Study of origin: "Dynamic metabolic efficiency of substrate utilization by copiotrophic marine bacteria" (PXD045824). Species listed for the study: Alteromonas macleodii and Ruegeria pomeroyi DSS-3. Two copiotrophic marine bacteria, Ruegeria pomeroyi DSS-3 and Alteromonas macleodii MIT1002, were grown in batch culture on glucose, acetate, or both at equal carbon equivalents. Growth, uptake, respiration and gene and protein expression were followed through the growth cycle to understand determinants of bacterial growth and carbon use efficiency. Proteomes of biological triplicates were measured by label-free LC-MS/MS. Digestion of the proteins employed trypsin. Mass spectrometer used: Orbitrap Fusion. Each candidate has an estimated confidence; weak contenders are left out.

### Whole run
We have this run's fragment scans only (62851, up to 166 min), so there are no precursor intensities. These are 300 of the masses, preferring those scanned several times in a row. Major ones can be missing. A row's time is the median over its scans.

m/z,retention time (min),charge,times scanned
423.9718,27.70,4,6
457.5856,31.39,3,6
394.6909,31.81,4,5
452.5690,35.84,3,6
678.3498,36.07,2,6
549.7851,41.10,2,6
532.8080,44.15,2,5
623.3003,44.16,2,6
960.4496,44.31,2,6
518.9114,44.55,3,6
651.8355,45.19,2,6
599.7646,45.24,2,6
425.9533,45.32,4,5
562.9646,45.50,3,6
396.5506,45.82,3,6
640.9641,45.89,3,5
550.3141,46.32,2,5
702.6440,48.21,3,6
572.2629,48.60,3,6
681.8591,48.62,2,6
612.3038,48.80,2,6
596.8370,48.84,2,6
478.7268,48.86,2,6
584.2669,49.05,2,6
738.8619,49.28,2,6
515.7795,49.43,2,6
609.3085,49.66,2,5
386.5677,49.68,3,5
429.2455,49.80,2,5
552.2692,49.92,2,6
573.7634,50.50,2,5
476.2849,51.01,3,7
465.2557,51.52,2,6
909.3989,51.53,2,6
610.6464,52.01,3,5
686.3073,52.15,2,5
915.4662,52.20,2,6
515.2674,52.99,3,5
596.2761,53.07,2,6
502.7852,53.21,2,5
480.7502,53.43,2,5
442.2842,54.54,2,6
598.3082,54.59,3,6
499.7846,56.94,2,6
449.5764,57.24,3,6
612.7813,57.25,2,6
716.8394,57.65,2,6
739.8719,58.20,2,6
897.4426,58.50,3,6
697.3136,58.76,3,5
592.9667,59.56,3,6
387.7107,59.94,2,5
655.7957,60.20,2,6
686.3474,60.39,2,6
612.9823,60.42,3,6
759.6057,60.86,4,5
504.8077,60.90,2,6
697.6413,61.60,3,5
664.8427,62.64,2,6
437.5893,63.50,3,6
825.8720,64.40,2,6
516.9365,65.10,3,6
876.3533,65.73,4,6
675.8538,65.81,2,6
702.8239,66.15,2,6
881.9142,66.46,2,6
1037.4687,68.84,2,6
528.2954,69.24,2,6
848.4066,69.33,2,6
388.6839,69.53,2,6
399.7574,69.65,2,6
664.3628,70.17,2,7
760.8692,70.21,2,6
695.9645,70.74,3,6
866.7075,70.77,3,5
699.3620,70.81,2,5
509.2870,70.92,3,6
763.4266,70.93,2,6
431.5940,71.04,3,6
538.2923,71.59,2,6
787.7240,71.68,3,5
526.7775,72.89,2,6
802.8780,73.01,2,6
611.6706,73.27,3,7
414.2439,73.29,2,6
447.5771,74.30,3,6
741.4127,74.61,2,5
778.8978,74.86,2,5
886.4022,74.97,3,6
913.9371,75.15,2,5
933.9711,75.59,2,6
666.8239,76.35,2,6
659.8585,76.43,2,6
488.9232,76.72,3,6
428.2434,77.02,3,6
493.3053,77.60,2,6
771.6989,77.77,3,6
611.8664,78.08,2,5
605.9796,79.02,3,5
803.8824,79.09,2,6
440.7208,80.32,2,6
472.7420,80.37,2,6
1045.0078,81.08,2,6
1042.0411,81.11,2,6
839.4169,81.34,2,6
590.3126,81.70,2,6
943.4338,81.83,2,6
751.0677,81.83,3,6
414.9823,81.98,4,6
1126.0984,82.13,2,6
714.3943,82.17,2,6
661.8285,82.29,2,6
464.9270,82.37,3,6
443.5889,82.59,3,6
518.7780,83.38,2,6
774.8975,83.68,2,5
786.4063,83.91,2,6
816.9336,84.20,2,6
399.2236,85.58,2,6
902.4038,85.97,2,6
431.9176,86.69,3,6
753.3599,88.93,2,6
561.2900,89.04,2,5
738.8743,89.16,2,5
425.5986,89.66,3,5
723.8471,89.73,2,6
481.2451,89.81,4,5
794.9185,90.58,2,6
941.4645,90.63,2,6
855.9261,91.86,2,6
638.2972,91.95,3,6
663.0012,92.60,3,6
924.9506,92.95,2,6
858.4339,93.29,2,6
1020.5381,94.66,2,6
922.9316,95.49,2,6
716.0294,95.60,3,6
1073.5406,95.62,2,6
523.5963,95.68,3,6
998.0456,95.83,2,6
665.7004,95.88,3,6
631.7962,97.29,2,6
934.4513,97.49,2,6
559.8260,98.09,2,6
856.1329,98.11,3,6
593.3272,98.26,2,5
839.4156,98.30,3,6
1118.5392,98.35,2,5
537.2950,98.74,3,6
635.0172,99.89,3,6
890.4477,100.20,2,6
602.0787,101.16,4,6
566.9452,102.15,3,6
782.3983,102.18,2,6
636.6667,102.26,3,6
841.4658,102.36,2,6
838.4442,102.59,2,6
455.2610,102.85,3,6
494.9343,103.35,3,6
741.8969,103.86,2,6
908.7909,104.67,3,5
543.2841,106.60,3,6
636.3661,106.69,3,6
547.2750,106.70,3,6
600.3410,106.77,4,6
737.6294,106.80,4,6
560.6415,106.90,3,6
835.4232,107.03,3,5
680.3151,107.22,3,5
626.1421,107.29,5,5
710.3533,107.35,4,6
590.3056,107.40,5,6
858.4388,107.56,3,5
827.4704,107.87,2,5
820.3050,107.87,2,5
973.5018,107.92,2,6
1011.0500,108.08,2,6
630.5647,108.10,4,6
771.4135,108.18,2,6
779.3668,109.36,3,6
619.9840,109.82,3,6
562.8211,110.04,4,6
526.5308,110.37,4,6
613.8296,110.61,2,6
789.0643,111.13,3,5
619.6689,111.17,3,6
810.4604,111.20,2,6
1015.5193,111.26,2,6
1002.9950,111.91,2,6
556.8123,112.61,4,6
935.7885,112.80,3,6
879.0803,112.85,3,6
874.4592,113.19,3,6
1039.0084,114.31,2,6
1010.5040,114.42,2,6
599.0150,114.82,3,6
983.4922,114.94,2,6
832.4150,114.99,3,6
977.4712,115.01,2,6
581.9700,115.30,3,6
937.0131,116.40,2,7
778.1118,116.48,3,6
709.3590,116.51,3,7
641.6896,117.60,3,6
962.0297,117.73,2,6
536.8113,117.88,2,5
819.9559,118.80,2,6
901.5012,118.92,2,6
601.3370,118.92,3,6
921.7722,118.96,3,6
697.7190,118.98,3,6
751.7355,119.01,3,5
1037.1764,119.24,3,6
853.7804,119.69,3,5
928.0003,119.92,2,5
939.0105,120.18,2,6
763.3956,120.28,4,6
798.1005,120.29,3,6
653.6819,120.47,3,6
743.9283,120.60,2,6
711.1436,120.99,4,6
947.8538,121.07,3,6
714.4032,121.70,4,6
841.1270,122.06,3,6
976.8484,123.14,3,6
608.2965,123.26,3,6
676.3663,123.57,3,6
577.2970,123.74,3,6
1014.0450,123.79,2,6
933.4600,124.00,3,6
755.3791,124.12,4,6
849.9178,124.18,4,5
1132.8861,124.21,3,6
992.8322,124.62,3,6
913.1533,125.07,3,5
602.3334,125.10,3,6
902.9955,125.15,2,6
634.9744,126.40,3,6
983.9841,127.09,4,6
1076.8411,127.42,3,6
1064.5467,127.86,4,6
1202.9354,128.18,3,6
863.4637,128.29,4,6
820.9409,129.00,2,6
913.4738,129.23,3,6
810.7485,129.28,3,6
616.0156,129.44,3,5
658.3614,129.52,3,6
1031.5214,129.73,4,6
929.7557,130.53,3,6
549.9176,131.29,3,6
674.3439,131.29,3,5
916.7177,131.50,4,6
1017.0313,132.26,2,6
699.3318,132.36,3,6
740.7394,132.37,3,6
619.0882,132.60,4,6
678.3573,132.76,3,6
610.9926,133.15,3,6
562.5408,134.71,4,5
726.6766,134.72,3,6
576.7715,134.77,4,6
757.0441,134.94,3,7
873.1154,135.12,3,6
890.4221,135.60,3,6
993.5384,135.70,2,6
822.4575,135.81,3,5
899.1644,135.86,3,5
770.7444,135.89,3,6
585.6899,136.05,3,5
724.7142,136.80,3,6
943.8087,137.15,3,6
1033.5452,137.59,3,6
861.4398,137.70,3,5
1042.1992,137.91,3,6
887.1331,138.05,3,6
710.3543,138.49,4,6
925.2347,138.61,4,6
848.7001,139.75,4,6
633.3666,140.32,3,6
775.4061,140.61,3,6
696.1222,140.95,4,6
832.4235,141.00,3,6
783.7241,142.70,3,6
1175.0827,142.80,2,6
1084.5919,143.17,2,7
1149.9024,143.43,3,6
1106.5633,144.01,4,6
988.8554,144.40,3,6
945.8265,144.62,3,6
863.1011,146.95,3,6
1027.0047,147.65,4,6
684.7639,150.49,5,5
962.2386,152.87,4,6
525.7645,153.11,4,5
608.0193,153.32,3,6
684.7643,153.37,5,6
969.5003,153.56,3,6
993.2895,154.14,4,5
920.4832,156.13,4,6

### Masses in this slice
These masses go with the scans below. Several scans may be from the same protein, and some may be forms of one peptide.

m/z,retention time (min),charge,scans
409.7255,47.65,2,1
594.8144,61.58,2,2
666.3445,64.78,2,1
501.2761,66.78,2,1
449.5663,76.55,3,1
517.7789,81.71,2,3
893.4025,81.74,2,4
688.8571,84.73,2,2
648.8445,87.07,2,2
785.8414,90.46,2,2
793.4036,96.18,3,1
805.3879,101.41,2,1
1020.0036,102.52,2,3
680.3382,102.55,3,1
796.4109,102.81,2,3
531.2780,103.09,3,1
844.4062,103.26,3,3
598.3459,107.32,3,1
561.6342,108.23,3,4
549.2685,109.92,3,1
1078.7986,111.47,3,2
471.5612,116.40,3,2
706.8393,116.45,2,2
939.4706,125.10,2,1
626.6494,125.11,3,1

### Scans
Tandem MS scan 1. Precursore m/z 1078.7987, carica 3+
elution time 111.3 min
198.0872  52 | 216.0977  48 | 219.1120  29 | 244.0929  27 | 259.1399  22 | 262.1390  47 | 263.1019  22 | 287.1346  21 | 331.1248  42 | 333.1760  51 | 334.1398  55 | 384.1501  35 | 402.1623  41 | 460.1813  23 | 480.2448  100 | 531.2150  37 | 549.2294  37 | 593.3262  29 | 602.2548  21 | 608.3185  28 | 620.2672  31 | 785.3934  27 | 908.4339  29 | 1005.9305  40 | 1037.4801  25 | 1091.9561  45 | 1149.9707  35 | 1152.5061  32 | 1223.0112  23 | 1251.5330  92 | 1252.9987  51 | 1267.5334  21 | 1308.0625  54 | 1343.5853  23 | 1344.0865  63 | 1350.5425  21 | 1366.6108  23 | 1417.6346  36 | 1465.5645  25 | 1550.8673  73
Sequence: ASGADFALGFDGDGDRC(cam)GVVDDEGEEIFADK
How sure: 99%
Annotation:
- 480.24: y4
- 1251.53: y23^2
- 1344.09: y25^2+i
- 334.14: internal ADF
- 1308.06: y24^2
- 198.09: b3-H2O
- 333.18: y3
- 216.10: b3
- 262.14: y2
- 1091.96: y20^2
- 331.12: internal SGAD
- 402.16: b5
- 1005.93: y18^2
- 549.23: b6
- 531.22: b6-H2O
- 384.15: b5-H2O
- 1152.51: y10
- 620.27: b7
- 593.33: y5
- 908.43: y8
- 219.11: internal FA
- 244.09: internal GAD
- 1037.48: y9
- 1366.61: y12
- 1343.59: y25^2
- 1223.01: y22^2
- 259.14: a4
- 263.10: internal DF
- 602.25: b7-H2O
- 1267.53: y11
- 287.13: b4

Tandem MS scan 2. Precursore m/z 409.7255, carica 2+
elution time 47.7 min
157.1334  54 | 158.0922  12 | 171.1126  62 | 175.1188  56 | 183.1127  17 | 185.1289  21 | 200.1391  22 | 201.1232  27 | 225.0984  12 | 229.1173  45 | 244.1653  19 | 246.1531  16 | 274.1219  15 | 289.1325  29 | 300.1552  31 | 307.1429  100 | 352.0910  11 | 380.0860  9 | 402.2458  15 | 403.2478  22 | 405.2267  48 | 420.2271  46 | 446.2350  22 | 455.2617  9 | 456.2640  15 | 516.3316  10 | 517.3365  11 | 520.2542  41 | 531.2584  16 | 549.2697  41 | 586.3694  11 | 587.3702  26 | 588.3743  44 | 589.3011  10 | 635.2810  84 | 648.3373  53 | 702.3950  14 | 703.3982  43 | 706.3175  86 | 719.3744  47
Sequence: VAVEIC(cam)K
How sure: 99%
Annotation:
- 307.14: y2
- 171.11: b2
- 648.34: y5
- 719.37: y6
- 420.23: y3
- 549.27: y4
- 289.13: y2-H2O
- 531.26: y4-H2O
Looks chimeric with: LADDVMR (2+), giving y1 175.12, b2 185.13, b3 300.16, y3 405.23, y4 520.25, y5 635.28, y6 706.32

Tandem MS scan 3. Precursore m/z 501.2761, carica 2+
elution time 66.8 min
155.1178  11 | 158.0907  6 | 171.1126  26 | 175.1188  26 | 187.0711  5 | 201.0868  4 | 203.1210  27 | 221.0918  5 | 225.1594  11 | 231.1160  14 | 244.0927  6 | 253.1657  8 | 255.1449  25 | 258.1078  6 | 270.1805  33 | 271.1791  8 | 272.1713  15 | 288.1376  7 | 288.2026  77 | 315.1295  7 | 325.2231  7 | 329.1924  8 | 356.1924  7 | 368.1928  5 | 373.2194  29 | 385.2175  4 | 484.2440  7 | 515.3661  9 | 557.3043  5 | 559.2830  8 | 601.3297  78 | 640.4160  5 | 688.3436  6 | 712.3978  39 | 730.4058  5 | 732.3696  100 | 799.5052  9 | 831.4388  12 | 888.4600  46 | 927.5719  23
Sequence: LGVMVETPR
How sure: 99%
Annotation:
- 732.37: y6
- 601.33: y5
- 888.46: y8
- 270.18: b3
- 373.22: y3
- 203.12: internal VM-CO
- 171.11: b2
- 175.12: y1
- 255.14: y2-NH3
- 272.17: y2
- 231.12: internal VM
- 831.44: y7
- 288.14: internal GVM
- 356.19: y3-NH3
- 158.09: y1-NH3

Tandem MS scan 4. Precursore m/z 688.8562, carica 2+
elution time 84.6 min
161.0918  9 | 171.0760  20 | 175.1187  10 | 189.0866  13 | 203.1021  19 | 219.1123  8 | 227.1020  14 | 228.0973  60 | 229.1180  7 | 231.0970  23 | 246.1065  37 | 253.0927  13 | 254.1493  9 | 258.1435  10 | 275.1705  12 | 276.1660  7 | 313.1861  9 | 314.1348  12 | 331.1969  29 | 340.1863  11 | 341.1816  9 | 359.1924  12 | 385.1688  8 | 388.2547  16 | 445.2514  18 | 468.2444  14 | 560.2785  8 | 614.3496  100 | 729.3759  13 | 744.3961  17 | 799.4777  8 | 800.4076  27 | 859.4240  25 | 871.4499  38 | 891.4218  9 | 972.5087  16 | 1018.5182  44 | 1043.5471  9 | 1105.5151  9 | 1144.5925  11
Sequence: STGLFAADPELQK
How sure: 99%
Annotation:
- 614.35: y5
- 228.10: b3-H2O
- 1018.52: y9
- 871.45: y8
- 246.11: b3
- 331.20: a4
- 800.41: y7
- 171.08: b2-H2O
- 388.25: y3
- 227.10: internal PE
- 468.24: internal PELQ
- 189.09: b2
- 729.38: y6
- 275.17: y2
- 359.19: b4
- 340.19: internal PEL
- 258.14: y2-NH3
- 341.18: b4-H2O
- 161.09: a2
- 219.11: internal FA
Looks chimeric with: TETALDALDNGVR (2+), giving y1 175.12, b2 231.10, y4 445.25, y5 560.28, y7 744.40, y8 859.42, y9 972.51, y10 1043.55, y11 1144.59

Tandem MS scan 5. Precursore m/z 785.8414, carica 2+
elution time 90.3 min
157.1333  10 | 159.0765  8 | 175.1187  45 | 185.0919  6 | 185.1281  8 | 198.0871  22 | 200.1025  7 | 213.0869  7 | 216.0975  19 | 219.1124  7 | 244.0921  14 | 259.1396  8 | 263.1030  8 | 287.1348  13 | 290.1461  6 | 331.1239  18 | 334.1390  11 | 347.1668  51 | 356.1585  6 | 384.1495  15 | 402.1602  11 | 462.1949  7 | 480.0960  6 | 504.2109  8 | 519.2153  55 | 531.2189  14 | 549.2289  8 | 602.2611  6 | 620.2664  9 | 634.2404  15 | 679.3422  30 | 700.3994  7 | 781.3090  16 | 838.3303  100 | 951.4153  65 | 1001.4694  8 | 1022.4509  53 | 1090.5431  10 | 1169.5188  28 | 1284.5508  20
Against scan 1, this peptide measures about 1663.71 Da lighter. Recurring here: scan 1's b3, b4, b5, b6 and b7.
Sequence: ASGADFALGFDGDGDR
How sure: 99%
Annotation:
- 838.33: y8
- 951.42: y9
- 519.22: y5
- 1022.45: y10
- 347.17: y3
- 175.12: y1
- 1169.52: y11
- 198.09: b3-H2O
- 1284.55: y12
- 216.10: b3
- 331.12: internal SGAD
- 781.31: y7
- 384.15: b5-H2O
- 634.24: y6
- 244.09: internal GAD
- 531.22: b6-H2O
- 287.13: b4
- 402.16: b5
- 334.14: internal ADF
- 157.13: internal AL-CO
- 620.27: b7
- 549.23: b6
- 263.10: internal DF
- 159.08: b2
- 259.14: a4
- 185.13: internal AL
- 219.11: internal FA
- 462.19: y4
- 602.26: b7-H2O
- 290.15: y2

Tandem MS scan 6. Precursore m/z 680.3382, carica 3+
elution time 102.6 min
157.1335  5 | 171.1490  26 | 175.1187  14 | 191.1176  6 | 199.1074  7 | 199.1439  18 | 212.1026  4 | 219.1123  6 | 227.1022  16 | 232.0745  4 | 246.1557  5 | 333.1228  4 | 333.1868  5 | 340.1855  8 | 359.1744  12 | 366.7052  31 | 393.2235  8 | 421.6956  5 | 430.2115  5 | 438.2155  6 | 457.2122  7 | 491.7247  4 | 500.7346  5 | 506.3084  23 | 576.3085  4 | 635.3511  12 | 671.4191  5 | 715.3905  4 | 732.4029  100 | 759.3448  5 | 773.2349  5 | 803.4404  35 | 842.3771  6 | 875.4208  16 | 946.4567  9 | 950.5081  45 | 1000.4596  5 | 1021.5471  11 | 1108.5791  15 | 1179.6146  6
Sequence: VVC(cam)ATGNGTASAFAPEIFAR
How sure: 99%
Annotation:
- 732.40: y6
- 950.51: y8
- 803.44: y7
- 366.71: y6^2
- 171.15: a2
- 506.31: y4
- 199.14: b2
- 227.10: internal PE
- 1108.58: y10
- 175.12: y1
- 635.35: y5
- 359.17: b3
- 1021.55: y9
- 393.22: y3
- 340.19: internal PEI
- 199.11: internal PE-CO
- 1179.61: y11
- 191.12: internal AF-CO
- 842.38: b9-H2O
- 219.11: internal AF
- 1000.46: b11-H2O
- 430.21: b4
- 246.16: y2
- 759.34: b8
- 333.12: internal C(cam)AT
- 232.07: internal C(cam)A

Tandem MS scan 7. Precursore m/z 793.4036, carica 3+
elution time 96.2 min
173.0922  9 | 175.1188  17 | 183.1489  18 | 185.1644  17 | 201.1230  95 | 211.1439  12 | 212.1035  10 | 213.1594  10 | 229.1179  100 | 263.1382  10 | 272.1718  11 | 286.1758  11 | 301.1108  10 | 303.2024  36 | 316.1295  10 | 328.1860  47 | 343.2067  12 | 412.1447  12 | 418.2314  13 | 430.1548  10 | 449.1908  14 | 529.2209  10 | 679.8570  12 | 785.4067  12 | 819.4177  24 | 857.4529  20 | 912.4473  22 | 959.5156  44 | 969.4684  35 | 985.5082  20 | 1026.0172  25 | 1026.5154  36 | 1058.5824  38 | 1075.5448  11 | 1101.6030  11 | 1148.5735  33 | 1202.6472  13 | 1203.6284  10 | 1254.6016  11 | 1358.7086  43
Sequence: DIVLNGEGVARPGGSYEFVDGVK
How sure: 90%
Annotation:
- 229.12: b2
- 201.12: a2
- 328.19: b3
- 1026.52: y20^2+i
- 303.20: y3
- 969.47: y19^2
- 1026.02: y20^2
- 819.42: y16^2
- 912.45: y18^2
- 185.16: internal IV-CO
- 418.23: y4
- 1254.60: y12
- 1075.54: y21^2
- 286.18: y3-NH3
- 213.16: internal IV
- 212.10: internal PGG

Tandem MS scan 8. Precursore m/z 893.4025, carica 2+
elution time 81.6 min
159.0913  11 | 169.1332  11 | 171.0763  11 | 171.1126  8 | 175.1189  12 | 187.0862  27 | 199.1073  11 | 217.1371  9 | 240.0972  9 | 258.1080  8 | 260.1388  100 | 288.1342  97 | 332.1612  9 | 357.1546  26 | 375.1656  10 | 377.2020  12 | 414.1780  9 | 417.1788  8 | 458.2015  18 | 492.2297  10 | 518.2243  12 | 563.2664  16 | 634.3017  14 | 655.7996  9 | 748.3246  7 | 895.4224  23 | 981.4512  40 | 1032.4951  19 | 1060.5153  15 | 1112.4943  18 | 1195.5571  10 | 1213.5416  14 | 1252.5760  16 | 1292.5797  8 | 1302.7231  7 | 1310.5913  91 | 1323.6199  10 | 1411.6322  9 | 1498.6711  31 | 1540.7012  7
Sequence: TWSTPTMSPYAADTEK
How sure: 99%
Annotation:
- 260.14: a2
- 288.13: b2
- 1310.59: y12
- 981.45: y9
- 1498.67: y14
- 357.15: b3-H2O
- 458.20: b4-H2O
- 1112.49: y10
- 563.27: y5
- 634.30: y6
- 1213.54: y11
- 518.22: internal PYAAD
- 377.20: y3
- 199.11: internal TP
- 159.09: immonium W
- 492.23: y4
- 375.17: b3
- 332.16: internal PYA
- 1411.63: y13
- 655.80: y12^2
- 171.11: internal TP-CO
- 417.18: internal PTMS
- 258.11: internal AAD
- 1292.58: y12-H2O

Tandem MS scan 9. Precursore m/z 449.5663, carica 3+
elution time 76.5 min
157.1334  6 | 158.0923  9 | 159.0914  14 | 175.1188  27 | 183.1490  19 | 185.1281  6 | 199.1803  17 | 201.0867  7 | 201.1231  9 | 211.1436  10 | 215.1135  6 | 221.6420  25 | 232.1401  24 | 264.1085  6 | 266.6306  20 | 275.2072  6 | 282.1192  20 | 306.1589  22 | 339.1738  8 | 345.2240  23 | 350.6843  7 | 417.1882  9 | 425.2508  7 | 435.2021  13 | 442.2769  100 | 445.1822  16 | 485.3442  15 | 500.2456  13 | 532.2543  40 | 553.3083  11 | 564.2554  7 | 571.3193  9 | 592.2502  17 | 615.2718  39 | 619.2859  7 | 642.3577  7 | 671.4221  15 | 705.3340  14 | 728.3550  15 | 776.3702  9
Sequence: SGHYFLAEPIGR
How sure: 99%
Annotation:
- 442.28: y4
- 175.12: y1
- 221.64: y4^2
- 232.14: y2
- 345.22: y3
- 282.12: b3
- 183.15: internal PI-CO
- 592.25: b5
- 445.18: b4
- 705.33: b6
- 553.31: y5-H2O
- 211.14: internal PI
- 158.09: y1-NH3
- 571.32: y5
- 417.19: a4
- 776.37: b7
- 564.26: a5
- 642.36: y6
- 201.09: internal AE
- 425.25: y4-NH3
- 185.13: internal LA
- 215.11: y2-NH3
- 157.13: internal LA-CO
- 264.11: b3-H2O
Looks chimeric with: DLRDDLSPEMR (3+), giving y2 306.16, y3 435.20, b4 500.25, y4 532.25, b5 615.27, y5 619.29, b6 728.36

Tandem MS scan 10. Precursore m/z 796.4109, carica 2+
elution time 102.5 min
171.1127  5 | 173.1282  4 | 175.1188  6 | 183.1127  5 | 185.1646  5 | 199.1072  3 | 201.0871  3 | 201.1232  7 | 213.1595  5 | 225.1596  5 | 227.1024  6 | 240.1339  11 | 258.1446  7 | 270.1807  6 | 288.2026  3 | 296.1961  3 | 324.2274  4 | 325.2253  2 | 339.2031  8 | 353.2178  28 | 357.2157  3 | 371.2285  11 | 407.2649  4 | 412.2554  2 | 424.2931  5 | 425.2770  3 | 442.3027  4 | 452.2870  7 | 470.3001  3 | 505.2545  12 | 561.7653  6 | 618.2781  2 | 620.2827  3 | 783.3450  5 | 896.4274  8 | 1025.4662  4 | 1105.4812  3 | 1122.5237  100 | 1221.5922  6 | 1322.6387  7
Sequence: LGVTVPEIYDMQAR
How sure: 99%
Annotation:
- 1122.52: y9
- 353.22: b4-H2O
- 505.25: y4
- 240.13: internal GVT-H2O
- 371.23: b4
- 896.43: y7
- 258.14: internal GVT
- 201.12: internal VT
- 452.29: b5-H2O
- 1322.64: y11
- 561.77: y9^2
- 227.10: internal PE
- 1221.59: y10
- 175.12: y1
- 270.18: b3
- 171.11: b2
- 783.35: y6
- 183.11: internal VT-H2O
- 442.30: a5
- 173.13: internal VT-CO
- 1025.47: y8
- 620.28: y5
- 470.30: b5
- 357.22: internal GVTV
- 199.11: internal PE-CO
- 618.28: internal PEIYD

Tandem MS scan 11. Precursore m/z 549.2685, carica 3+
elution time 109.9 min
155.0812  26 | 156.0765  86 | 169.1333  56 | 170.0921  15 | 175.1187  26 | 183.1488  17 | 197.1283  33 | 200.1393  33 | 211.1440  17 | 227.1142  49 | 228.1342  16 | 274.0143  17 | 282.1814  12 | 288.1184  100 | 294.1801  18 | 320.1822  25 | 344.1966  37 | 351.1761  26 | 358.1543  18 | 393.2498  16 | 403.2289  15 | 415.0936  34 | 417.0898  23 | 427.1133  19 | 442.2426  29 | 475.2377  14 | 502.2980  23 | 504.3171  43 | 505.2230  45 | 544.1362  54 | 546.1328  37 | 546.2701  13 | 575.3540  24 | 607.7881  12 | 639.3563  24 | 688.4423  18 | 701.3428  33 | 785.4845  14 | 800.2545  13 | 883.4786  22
Sequence: QGVFSEDPFHVLDR
How sure: 90%
Annotation:
- 442.24: y7^2
- 175.12: y1
- 320.18: y5^2
- 639.36: y5
- 502.30: y4
- 883.48: y7
- 403.23: y3
- 607.79: y10^2

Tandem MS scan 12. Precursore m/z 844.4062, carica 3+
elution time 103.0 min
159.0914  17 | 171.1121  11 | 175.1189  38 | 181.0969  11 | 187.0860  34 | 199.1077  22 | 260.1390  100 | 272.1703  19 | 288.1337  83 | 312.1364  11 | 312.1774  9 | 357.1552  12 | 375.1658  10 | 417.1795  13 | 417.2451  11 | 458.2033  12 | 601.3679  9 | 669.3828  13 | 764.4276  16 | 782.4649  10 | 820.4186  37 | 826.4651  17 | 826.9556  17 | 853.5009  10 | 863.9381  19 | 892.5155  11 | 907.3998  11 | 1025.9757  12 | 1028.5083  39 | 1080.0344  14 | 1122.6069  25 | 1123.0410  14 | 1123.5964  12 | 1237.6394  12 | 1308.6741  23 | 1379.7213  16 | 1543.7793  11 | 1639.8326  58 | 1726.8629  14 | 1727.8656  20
Against scan 8, this peptide measures about 745.41 Da heavier. Shared peaks include scan 8's b2 and b3. Shifted by that mass: that scan's y3 to 1122.61 (y9 here), y4 to 1237.64 (y10 here), y5 to 1308.67 (y11 here), y6 to 1379.72 (y12 here), y9 to 1726.86 (y15 here).
Sequence: TWSTPTMSPYAADTEKYAILER
How sure: 99%
Annotation:
- 260.14: a2
- 288.13: b2
- 1639.83: y14
- 1028.51: y18^2
- 175.12: y1
- 820.42: y14^2
- 1122.61: y9
- 1308.67: y11
- 199.11: internal TP
- 1727.87: y15+i
- 863.94: y15^2
- 159.09: immonium W
- 1379.72: y12
- 764.43: y6
- 1726.86: y15
- 417.18: internal PTMS
- 1237.64: y10
- 357.16: b3-H2O
- 458.20: b4-H2O
- 417.25: y3
- 171.11: internal TP-CO
- 892.52: y7
- 181.10: internal TP-H2O
- 375.17: b3
- 601.37: y5

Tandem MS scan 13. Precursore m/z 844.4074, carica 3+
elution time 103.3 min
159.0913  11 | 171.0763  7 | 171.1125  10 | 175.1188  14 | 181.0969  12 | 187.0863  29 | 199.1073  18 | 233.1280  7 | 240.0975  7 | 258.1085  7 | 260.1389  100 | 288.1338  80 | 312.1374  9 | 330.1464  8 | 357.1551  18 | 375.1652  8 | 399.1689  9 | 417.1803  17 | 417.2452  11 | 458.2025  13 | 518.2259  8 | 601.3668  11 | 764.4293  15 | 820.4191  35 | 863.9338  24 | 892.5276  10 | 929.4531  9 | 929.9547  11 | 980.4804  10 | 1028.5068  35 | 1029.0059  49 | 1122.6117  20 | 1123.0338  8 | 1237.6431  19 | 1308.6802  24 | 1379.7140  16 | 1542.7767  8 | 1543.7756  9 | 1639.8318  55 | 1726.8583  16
Same precursor as scan 12 and at about the same time. Recurring here: that scan's y10, y11, y12, y14, y14^2, y15, y15^2 and y18^2.
Sequence: TWSTPTMSPYAADTEKYAILER
How sure: 99%
Annotation:
- 260.14: a2
- 288.13: b2
- 1639.83: y14
- 1029.01: y18^2+i
- 1028.51: y18^2
- 820.42: y14^2
- 1308.68: y11
- 863.93: y15^2
- 1122.61: y9
- 1237.64: y10
- 199.11: internal TP
- 357.16: b3-H2O
- 417.18: internal PTMS
- 1379.71: y12
- 1726.86: y15
- 764.43: y6
- 175.12: y1
- 458.20: b4-H2O
- 181.10: internal TP-H2O
- 929.95: y16^2+i
- 417.25: y3
- 159.09: immonium W
- 601.37: y5
- 171.11: internal TP-CO
- 892.53: y7
- 312.14: internal PTM-H2O
- 929.45: y16^2
- 1543.78: y13+i
- 1542.78: y13
- 518.23: internal PYAAD
- 330.15: internal PTM
- 375.17: b3
- 258.11: internal AAD

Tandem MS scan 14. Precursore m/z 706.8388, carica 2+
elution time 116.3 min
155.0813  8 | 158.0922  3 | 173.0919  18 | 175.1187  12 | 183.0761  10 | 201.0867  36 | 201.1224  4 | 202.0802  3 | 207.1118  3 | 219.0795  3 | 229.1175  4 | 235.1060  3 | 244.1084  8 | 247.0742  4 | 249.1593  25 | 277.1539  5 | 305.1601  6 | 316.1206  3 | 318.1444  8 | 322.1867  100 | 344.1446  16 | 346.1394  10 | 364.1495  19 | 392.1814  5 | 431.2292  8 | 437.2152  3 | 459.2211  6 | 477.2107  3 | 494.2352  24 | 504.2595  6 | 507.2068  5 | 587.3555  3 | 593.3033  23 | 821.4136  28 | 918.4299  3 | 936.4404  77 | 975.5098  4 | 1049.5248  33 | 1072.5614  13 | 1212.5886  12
Sequence: EAYIDDLVGDFR
How sure: 99%
Annotation:
- 322.19: y2
- 936.44: y8
- 201.09: b2
- 1049.52: y9
- 821.41: y7
- 249.16: internal YI-CO
- 494.24: y4
- 593.30: y5
- 364.15: b3
- 173.09: a2
- 344.14: internal IDD
- 1212.59: y10
- 175.12: y1
- 346.14: b3-H2O
- 183.08: b2-H2O
- 305.16: y2-NH3
- 459.22: b4-H2O
- 392.18: internal YID
- 277.15: internal YI
- 507.21: internal YIDD
- 229.12: internal ID
- 201.12: internal ID-CO
- 235.11: internal AY
- 437.22: y3
- 207.11: internal AY-CO
- 918.43: y8-H2O
- 477.21: y4-NH3
- 158.09: y1-NH3

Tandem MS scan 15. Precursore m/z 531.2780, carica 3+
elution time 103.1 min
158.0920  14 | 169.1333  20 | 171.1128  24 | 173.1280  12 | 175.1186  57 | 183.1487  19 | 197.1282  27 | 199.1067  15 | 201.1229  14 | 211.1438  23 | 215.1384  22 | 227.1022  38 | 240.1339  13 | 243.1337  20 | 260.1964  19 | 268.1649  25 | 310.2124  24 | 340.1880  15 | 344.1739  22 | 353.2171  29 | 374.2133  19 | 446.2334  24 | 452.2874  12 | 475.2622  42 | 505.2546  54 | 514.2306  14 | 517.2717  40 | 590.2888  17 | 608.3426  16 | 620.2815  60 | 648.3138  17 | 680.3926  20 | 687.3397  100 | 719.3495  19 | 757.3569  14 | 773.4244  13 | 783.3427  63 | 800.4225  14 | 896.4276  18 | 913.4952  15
Same neutral mass as scan 10, at another charge. Shared peaks include scan 10's b2, y1, y4, y5, y6 and y7.
Sequence: LGVTVPEIYDMQAR
How sure: 99%
Annotation:
- 783.34: y6
- 620.28: y5
- 175.12: y1
- 505.25: y4
- 353.22: b4-H2O
- 171.11: b2
- 374.21: y3
- 896.43: y7
- 340.19: internal PEI
- 158.09: y1-NH3
- 452.29: b5-H2O
Looks chimeric with: GLEAPIVILPDTAQR (3+), giving y4 475.26, y5 590.29, b7 680.39, y6 687.34, y7 800.42

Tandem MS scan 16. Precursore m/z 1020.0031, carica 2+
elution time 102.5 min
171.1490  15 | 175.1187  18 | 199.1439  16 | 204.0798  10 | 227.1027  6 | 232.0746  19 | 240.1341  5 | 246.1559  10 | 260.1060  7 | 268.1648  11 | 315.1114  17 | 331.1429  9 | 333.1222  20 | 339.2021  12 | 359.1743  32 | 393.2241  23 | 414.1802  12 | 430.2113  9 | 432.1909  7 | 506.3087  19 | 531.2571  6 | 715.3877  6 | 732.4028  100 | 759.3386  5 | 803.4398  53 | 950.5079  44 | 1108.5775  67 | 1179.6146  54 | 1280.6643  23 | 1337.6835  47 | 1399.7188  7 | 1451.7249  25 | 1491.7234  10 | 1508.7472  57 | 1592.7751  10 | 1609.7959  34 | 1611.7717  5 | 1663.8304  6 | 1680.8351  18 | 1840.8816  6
The same neutral mass as scan 6, in a different charge state and at about the same time. The peaks in common include that scan's y2, y3, y4, y6, y7, y8, y10 and y11.
Sequence: VVC(cam)ATGNGTASAFAPEIFAR
How sure: 99%
Annotation:
- 732.40: y6
- 1108.58: y10
- 1508.75: y15
- 1179.61: y11
- 803.44: y7
- 1337.68: y13
- 950.51: y8
- 1609.80: y16
- 359.17: b3
- 1451.72: y14
- 1280.66: y12
- 393.22: y3
- 333.12: internal C(cam)AT
- 232.07: internal C(cam)A
- 506.31: y4
- 175.12: y1
- 1680.84: y17
- 315.11: internal C(cam)AT-H2O
- 199.14: b2
- 171.15: a2
- 1592.78: y16-NH3
- 246.16: y2
- 204.08: internal C(cam)A-CO
- 1491.72: y15-NH3
- 430.21: b4
- 331.14: internal VC(cam)A
- 260.11: internal VC(cam)
- 432.19: internal VC(cam)AT
- 227.10: internal PE
- 531.26: b5
- 759.34: b8

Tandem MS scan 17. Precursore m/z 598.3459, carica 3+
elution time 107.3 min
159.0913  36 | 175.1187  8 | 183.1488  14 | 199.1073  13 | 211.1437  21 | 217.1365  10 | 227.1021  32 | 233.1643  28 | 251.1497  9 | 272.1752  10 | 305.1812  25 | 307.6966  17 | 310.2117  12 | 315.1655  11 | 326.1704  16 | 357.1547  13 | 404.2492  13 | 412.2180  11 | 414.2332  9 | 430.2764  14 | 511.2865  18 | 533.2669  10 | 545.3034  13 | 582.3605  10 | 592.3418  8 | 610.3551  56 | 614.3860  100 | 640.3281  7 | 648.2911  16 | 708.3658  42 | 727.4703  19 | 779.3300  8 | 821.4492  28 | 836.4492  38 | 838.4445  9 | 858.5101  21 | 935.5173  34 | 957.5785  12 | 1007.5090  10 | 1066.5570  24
Sequence: KGEPVVPEVMIPLVSAK
How sure: 99%
Annotation:
- 614.39: y6
- 610.36: b6
- 836.45: b8
- 935.52: b9
- 227.10: internal EP
- 305.18: y3
- 1066.56: b10
- 211.14: internal IP
- 858.51: y8
- 727.47: y7
- 511.29: b5
- 307.70: y6^2
- 326.17: internal EPV
- 183.15: internal IP-CO
- 199.11: internal EP-CO
- 404.25: y4
- 310.21: internal PLV
- 957.58: y9
- 412.22: b4
- 315.17: b3
- 582.36: a6
- 592.34: y11^2

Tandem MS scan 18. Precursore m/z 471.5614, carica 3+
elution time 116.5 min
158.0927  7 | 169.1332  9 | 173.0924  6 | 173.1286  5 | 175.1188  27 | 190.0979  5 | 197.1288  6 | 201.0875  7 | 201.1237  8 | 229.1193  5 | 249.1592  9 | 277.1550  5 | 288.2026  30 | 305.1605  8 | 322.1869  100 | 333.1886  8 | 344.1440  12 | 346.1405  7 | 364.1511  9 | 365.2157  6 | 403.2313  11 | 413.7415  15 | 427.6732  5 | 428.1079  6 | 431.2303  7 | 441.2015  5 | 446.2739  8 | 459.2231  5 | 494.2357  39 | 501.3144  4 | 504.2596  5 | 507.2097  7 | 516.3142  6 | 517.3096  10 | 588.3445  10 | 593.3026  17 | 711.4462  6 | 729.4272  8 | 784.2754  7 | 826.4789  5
Same neutral mass as scan 14, in a different charge state and at about the same time. The peaks in common include scan 14's b2, b3, y1, y2, y4 and y5.
Sequence: EAYIDDLVGDFR
How sure: 99%
Annotation:
- 322.19: y2
- 494.24: y4
- 175.12: y1
- 593.30: y5
- 344.14: internal IDD
- 249.16: internal YI-CO
- 364.15: b3
- 201.12: internal ID-CO
- 305.16: y2-NH3
- 201.09: b2
- 507.21: internal YIDD
- 158.09: y1-NH3
- 346.14: b3-H2O
- 173.09: a2
- 229.12: internal ID
- 277.16: internal YI
- 459.22: b4-H2O

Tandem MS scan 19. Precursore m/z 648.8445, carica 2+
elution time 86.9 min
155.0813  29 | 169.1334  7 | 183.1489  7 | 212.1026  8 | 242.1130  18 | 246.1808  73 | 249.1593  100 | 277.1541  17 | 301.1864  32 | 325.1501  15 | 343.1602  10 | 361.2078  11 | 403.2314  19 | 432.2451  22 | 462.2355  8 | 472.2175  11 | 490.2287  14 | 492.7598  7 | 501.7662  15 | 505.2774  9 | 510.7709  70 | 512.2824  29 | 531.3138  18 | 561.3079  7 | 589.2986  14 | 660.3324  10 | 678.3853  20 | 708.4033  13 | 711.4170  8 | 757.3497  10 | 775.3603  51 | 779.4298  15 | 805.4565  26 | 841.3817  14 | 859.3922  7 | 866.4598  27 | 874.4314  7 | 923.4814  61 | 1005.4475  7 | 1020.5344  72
Sequence: LYPGSTFVADVK
How sure: 99%
Annotation:
- 249.16: a2
- 246.18: y2
- 1020.53: y10
- 510.77: y10^2
- 923.48: y9
- 155.08: internal PG
- 866.46: y8
- 432.25: y4
- 678.39: y6
- 531.31: y5
- 242.11: internal PGS
- 277.15: b2
- 779.43: y7
- 501.77: y10-H2O^2
- 490.23: internal PGSTF
- 589.30: internal PGSTFV
- 361.21: y3
- 343.16: internal PGST
Looks chimeric with: AVTHSDFTYLPPVPNPGK (3+), giving y3 301.19, y5 512.28, y7 708.40, y8 805.46, b8 859.39

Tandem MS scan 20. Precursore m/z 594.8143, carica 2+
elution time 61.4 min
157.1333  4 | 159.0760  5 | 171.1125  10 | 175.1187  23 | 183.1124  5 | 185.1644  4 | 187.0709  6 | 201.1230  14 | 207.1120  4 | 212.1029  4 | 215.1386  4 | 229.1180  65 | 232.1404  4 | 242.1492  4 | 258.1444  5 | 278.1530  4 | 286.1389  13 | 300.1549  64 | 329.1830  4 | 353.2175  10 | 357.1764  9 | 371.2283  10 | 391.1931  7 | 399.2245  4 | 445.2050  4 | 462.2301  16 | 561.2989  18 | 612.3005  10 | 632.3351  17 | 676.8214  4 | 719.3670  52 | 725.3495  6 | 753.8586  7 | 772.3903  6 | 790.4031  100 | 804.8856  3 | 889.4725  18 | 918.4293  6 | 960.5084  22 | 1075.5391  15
Sequence: IDAVASAVASER
How sure: 99%
Annotation:
- 790.40: y8
- 229.12: b2
- 300.15: b3
- 719.37: y7
- 175.12: y1
- 960.51: y10
- 889.47: y9
- 561.30: y5
- 632.34: y6
- 462.23: y4
- 1075.54: y11
- 201.12: a2
- 286.14: internal DAV
- 171.11: internal AV
- 371.23: a4
- 357.18: internal DAVA
- 391.19: y3
- 772.39: y8-H2O
- 187.07: internal DA
- 159.08: internal AS
- 258.14: internal VAS
- 329.18: internal AVAS
- 399.22: b4
- 242.15: internal AVA
- 445.21: y4-NH3

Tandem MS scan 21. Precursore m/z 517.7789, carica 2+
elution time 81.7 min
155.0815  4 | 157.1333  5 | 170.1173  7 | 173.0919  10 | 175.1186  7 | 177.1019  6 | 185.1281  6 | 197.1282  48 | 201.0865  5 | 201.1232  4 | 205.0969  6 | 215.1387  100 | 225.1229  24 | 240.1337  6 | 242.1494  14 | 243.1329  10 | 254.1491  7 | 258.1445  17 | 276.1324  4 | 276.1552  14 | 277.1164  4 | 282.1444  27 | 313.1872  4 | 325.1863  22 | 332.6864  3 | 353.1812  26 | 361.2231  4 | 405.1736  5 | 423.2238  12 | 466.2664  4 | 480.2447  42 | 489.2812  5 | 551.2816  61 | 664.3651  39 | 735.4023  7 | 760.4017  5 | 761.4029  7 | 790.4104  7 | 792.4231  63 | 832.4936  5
Sequence: EIGALAGFEK
How sure: 99%
Annotation:
- 215.14: a2
- 792.42: y8
- 551.28: y5
- 480.24: y4
- 664.37: y6
- 282.14: b3-H2O
- 353.18: b4-H2O
- 225.12: b2-H2O
- 258.14: y2-H2O
- 276.16: y2
- 242.15: internal IGA
- 423.22: y3
- 243.13: b2
- 735.40: y7
- 205.10: internal GF
- 185.13: internal AL
- 177.10: internal GF-CO
- 405.17: internal AGFE
- 157.13: internal AL-CO
- 313.19: internal GALA
- 276.13: internal AGF
- 466.27: b5-H2O
- 277.12: internal FE
- 332.69: y6^2

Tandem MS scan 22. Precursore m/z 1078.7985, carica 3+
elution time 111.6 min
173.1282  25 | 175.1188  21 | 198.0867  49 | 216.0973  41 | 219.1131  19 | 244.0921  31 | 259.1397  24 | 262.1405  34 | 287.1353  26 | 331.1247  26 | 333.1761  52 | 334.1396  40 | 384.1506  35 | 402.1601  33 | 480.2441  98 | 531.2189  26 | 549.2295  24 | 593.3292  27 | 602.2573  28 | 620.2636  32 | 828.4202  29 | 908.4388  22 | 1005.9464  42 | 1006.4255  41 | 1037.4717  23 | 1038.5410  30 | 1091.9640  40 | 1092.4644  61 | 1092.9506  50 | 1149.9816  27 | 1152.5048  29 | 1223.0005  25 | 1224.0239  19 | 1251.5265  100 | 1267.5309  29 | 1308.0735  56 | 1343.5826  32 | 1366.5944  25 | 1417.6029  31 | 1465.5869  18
The same precursor as scan 1 and at about the same time. Recurring here: scan 1's y11, y12, y18^2, y20^2, y22^2, y23^2, y24^2 and y25^2.
Sequence: ASGADFALGFDGDGDRC(cam)GVVDDEGEEIFADK
How sure: 99%
Annotation:
- 1251.53: y23^2
- 480.24: y4
- 1092.46: y20^2+i
- 1308.07: y24^2
- 333.18: y3
- 198.09: b3-H2O
- 1005.95: y18^2
- 216.10: b3
- 334.14: internal ADF
- 1091.96: y20^2
- 384.15: b5-H2O
- 262.14: y2
- 402.16: b5
- 620.26: b7
- 1343.58: y25^2
- 244.09: internal GAD
- 1267.53: y11
- 1152.50: y10
- 602.26: b7-H2O
- 593.33: y5
- 531.22: b6-H2O
- 331.12: internal SGAD
- 287.14: b4
- 1366.59: y12
- 1223.00: y22^2
- 549.23: b6
- 259.14: a4
- 1037.47: y9
- 908.44: y8
- 219.11: internal FA

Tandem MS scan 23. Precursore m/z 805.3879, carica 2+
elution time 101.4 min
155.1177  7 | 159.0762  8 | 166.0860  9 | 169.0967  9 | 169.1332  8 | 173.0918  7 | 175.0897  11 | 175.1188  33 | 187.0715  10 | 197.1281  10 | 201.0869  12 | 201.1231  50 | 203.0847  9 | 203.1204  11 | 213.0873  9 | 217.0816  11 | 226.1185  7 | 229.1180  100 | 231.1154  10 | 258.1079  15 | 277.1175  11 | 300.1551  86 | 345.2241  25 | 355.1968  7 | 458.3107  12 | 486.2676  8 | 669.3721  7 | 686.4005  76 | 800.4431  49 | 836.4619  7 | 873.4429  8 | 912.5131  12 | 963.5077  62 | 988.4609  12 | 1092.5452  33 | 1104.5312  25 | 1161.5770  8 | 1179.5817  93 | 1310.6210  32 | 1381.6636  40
Sequence: VEAMSEYNPMLGLR
How sure: 99%
Annotation:
- 229.12: b2
- 1179.58: y10
- 300.16: b3
- 686.40: y6
- 963.51: y8
- 201.12: a2
- 800.44: y7
- 1381.66: y12
- 1092.55: y9
- 175.12: y1
- 1310.62: y11
- 345.22: y3
- 201.09: internal EA
- 458.31: y4
- 217.08: internal SE
- 175.09: internal AM-CO
- 203.08: internal AM
- 1161.58: y10-H2O
- 173.09: internal EA-CO
- 669.37: y6-NH3

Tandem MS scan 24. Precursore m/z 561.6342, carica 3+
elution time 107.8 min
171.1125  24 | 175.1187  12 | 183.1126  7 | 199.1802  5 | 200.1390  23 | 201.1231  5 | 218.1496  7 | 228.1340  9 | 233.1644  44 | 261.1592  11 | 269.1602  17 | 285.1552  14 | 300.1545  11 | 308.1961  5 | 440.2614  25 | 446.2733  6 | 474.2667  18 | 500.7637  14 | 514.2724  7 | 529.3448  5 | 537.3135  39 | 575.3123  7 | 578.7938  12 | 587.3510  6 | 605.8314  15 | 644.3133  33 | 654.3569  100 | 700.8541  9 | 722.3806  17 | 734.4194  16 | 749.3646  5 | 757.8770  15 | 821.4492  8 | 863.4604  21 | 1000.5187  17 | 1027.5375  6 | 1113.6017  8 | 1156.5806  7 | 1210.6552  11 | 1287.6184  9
Sequence: LFDPPLHEFLPTTR
How sure: 99%
Annotation:
- 654.36: y11^2
- 233.16: a2
- 863.46: y7
- 474.27: y4
- 1000.52: y8
- 734.42: y6
- 605.83: y10^2
- 500.76: y8^2
- 175.12: y1
- 1210.66: y10
- 300.15: internal PTT
- 261.16: b2
- 1113.60: y9
- 587.35: y5
- 308.20: internal PPL

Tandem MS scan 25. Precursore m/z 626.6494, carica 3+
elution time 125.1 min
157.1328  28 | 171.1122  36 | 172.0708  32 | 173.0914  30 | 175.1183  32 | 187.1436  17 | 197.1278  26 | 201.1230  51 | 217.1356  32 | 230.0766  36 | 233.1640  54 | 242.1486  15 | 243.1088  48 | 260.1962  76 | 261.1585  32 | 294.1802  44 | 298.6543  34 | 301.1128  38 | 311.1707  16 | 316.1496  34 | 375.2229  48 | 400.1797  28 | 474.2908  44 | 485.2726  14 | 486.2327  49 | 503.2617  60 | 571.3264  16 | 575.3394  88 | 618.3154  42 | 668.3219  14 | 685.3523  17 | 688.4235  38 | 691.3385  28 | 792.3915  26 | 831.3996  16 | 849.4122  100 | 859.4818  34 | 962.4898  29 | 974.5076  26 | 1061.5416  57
Sequence: FLGNALQGDLGTSYFFK
How sure: 90%
Annotation:
- 849.41: y7
- 503.26: b5
- 233.16: a2
- 486.23: b5-NH3
- 243.11: internal GNA
- 294.18: y2
- 301.11: internal QGD
- 261.16: b2
- 962.49: y8
- 691.34: y5
- 792.39: y6
- 831.40: y7-H2O
Looks chimeric with: VADNITAMSDGNLTVDLK (3+), giving b2 171.11, y2 260.20, y3 375.22, b4 400.18, y4 474.29, y5 575.34, b7 685.35, y6 688.42, y8 859.48, y9 974.51, y10 1061.54

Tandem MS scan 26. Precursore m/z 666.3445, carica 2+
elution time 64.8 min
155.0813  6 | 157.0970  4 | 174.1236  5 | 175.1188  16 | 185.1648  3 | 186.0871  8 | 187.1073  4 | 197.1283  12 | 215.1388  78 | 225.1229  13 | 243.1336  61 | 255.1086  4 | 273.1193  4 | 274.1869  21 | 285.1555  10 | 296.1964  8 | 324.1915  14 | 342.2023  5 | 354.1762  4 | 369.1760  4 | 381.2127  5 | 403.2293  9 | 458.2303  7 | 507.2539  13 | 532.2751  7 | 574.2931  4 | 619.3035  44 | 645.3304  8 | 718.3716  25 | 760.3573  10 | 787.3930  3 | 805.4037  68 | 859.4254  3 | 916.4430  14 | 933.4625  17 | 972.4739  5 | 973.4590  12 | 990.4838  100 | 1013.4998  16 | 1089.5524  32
Sequence: ELVGQSVSEEVR
How sure: 99%
Annotation:
- 990.48: y9
- 215.14: a2
- 805.40: y7
- 243.13: b2
- 619.30: y5
- 1089.55: y10
- 718.37: y6
- 274.19: y2
- 933.46: y8
- 175.12: y1
- 324.19: b3-H2O
- 916.44: y8-NH3
- 225.12: b2-H2O
- 973.46: y9-NH3
- 285.16: internal VGQ
- 403.23: y3
- 186.09: internal GQ
- 532.28: y4
- 458.23: y8-H2O^2
- 972.47: y9-H2O
- 342.20: b3
- 381.21: b4-H2O
- 157.10: internal VG
- 255.11: internal GQS-H2O
- 273.12: internal GQS
- 787.39: y7-H2O
Looks chimeric with: VSMPGVDAAEAQR (2+), giving b2 187.11, y5 574.29, y6 645.33, y7 760.36, y8 859.43, y10 1013.50

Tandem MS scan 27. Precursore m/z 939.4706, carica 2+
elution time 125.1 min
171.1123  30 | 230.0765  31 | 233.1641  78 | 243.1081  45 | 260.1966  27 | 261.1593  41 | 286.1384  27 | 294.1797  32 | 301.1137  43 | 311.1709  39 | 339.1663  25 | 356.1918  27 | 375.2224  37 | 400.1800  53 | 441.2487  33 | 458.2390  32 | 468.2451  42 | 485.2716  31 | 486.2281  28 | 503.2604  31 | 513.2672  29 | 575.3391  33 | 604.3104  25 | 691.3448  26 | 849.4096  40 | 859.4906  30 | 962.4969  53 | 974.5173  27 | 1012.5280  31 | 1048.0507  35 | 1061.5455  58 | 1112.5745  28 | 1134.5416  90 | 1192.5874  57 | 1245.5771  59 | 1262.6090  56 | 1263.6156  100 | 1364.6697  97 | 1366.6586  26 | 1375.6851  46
Same neutral mass as scan 25, at another charge and at about the same time. Recurring here: that scan's b2, b5, y2, y5, y7 and y8.
Sequence: FLGNALQGDLGTSYFFK
How sure: 99%
Annotation:
- 1134.54: y10
- 233.16: a2
- 1245.58: y11-NH3
- 1262.61: y11
- 962.50: y8
- 1375.69: y12
- 243.11: internal GNA
- 301.11: internal QGD
- 261.16: b2
- 849.41: y7
- 441.25: y3
- 294.18: y2
- 503.26: b5
- 486.23: b5-NH3
- 356.19: internal LGNA
- 691.34: y5
- 604.31: y4
Looks chimeric with: VADNITAMSDGNLTVDLK (2+), giving b2 171.11, y2 260.20, b3 286.14, y3 375.22, b4 400.18, b5 513.27, y5 575.34, y8 859.49, y9 974.52, y10 1061.55, y11 1192.59, y12 1263.62, y13 1364.67

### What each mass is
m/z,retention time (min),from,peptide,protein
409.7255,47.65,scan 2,VAVEIC(cam)K,algC
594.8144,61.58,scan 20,IDAVASAVASER,ppdK
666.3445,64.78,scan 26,ELVGQSVSEEVR,"Oligopeptide/dipeptide ABC transporter, permease protein (Q5LLZ0)"
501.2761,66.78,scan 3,LGVMVETPR,ppdK
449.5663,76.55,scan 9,SGHYFLAEPIGR,algC
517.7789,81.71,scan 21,EIGALAGFEK,algC
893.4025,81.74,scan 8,TWSTPTMSPYAADTEK,algC
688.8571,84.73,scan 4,STGLFAADPELQK,algC
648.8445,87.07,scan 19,LYPGSTFVADVK,algC
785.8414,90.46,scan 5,ASGADFALGFDGDGDR,algC
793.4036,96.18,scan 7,DIVLNGEGVARPGGSYEFVDGVK,algC
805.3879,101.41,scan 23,VEAMSEYNPMLGLR,ppdK
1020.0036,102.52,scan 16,VVC(cam)ATGNGTASAFAPEIFAR,algC
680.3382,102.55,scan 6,VVC(cam)ATGNGTASAFAPEIFAR,algC
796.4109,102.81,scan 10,LGVTVPEIYDMQAR,ppdK
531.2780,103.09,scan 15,LGVTVPEIYDMQAR,ppdK
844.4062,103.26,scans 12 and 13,TWSTPTMSPYAADTEKYAILER,algC
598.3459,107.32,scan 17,KGEPVVPEVMIPLVSAK,ppdK
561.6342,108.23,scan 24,LFDPPLHEFLPTTR,ppdK
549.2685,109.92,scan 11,QGVFSEDPFHVLDR,ppdK
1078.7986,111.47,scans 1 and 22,ASGADFALGFDGDGDRC(cam)GVVDDEGEEIFADK,algC
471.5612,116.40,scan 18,EAYIDDLVGDFR,algC
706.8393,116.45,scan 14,EAYIDDLVGDFR,algC
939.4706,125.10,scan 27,FLGNALQGDLGTSYFFK,"Oligopeptide/dipeptide ABC transporter, permease protein (Q5LLZ0)"
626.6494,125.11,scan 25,FLGNALQGDLGTSYFFK,"Oligopeptide/dipeptide ABC transporter, permease protein (Q5LLZ0)"

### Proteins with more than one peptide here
- Scans 1, 2, 4, 5, 6, 7, 8, 9, 12, 13, 14, 16, 18, 19, 21 and 22: 12 peptides of Phosphomannomutase/phosphoglucomutase (algC, Q5LUV6). These scans cover residues 150-184, 191-210, 248-278, 290-314, 335-356, 364-370 and 390-411 of its 498 residues.
- Scans 3, 10, 11, 15, 17, 20, 23 and 24: 7 peptides of Pyruvate, phosphate dikinase (ppdK, Q5LTQ4). These scans cover residues 588-601, 622-635, 639-652, 664-680, 690-701, 709-717 and 761-774 of its 849 residues.
- Scans 25, 26 and 27: 2 peptides of Oligopeptide/dipeptide ABC transporter, permease protein (SPO3775, Q5LLZ0). These scans cover residues 36-47 and 67-83 of its 326 residues.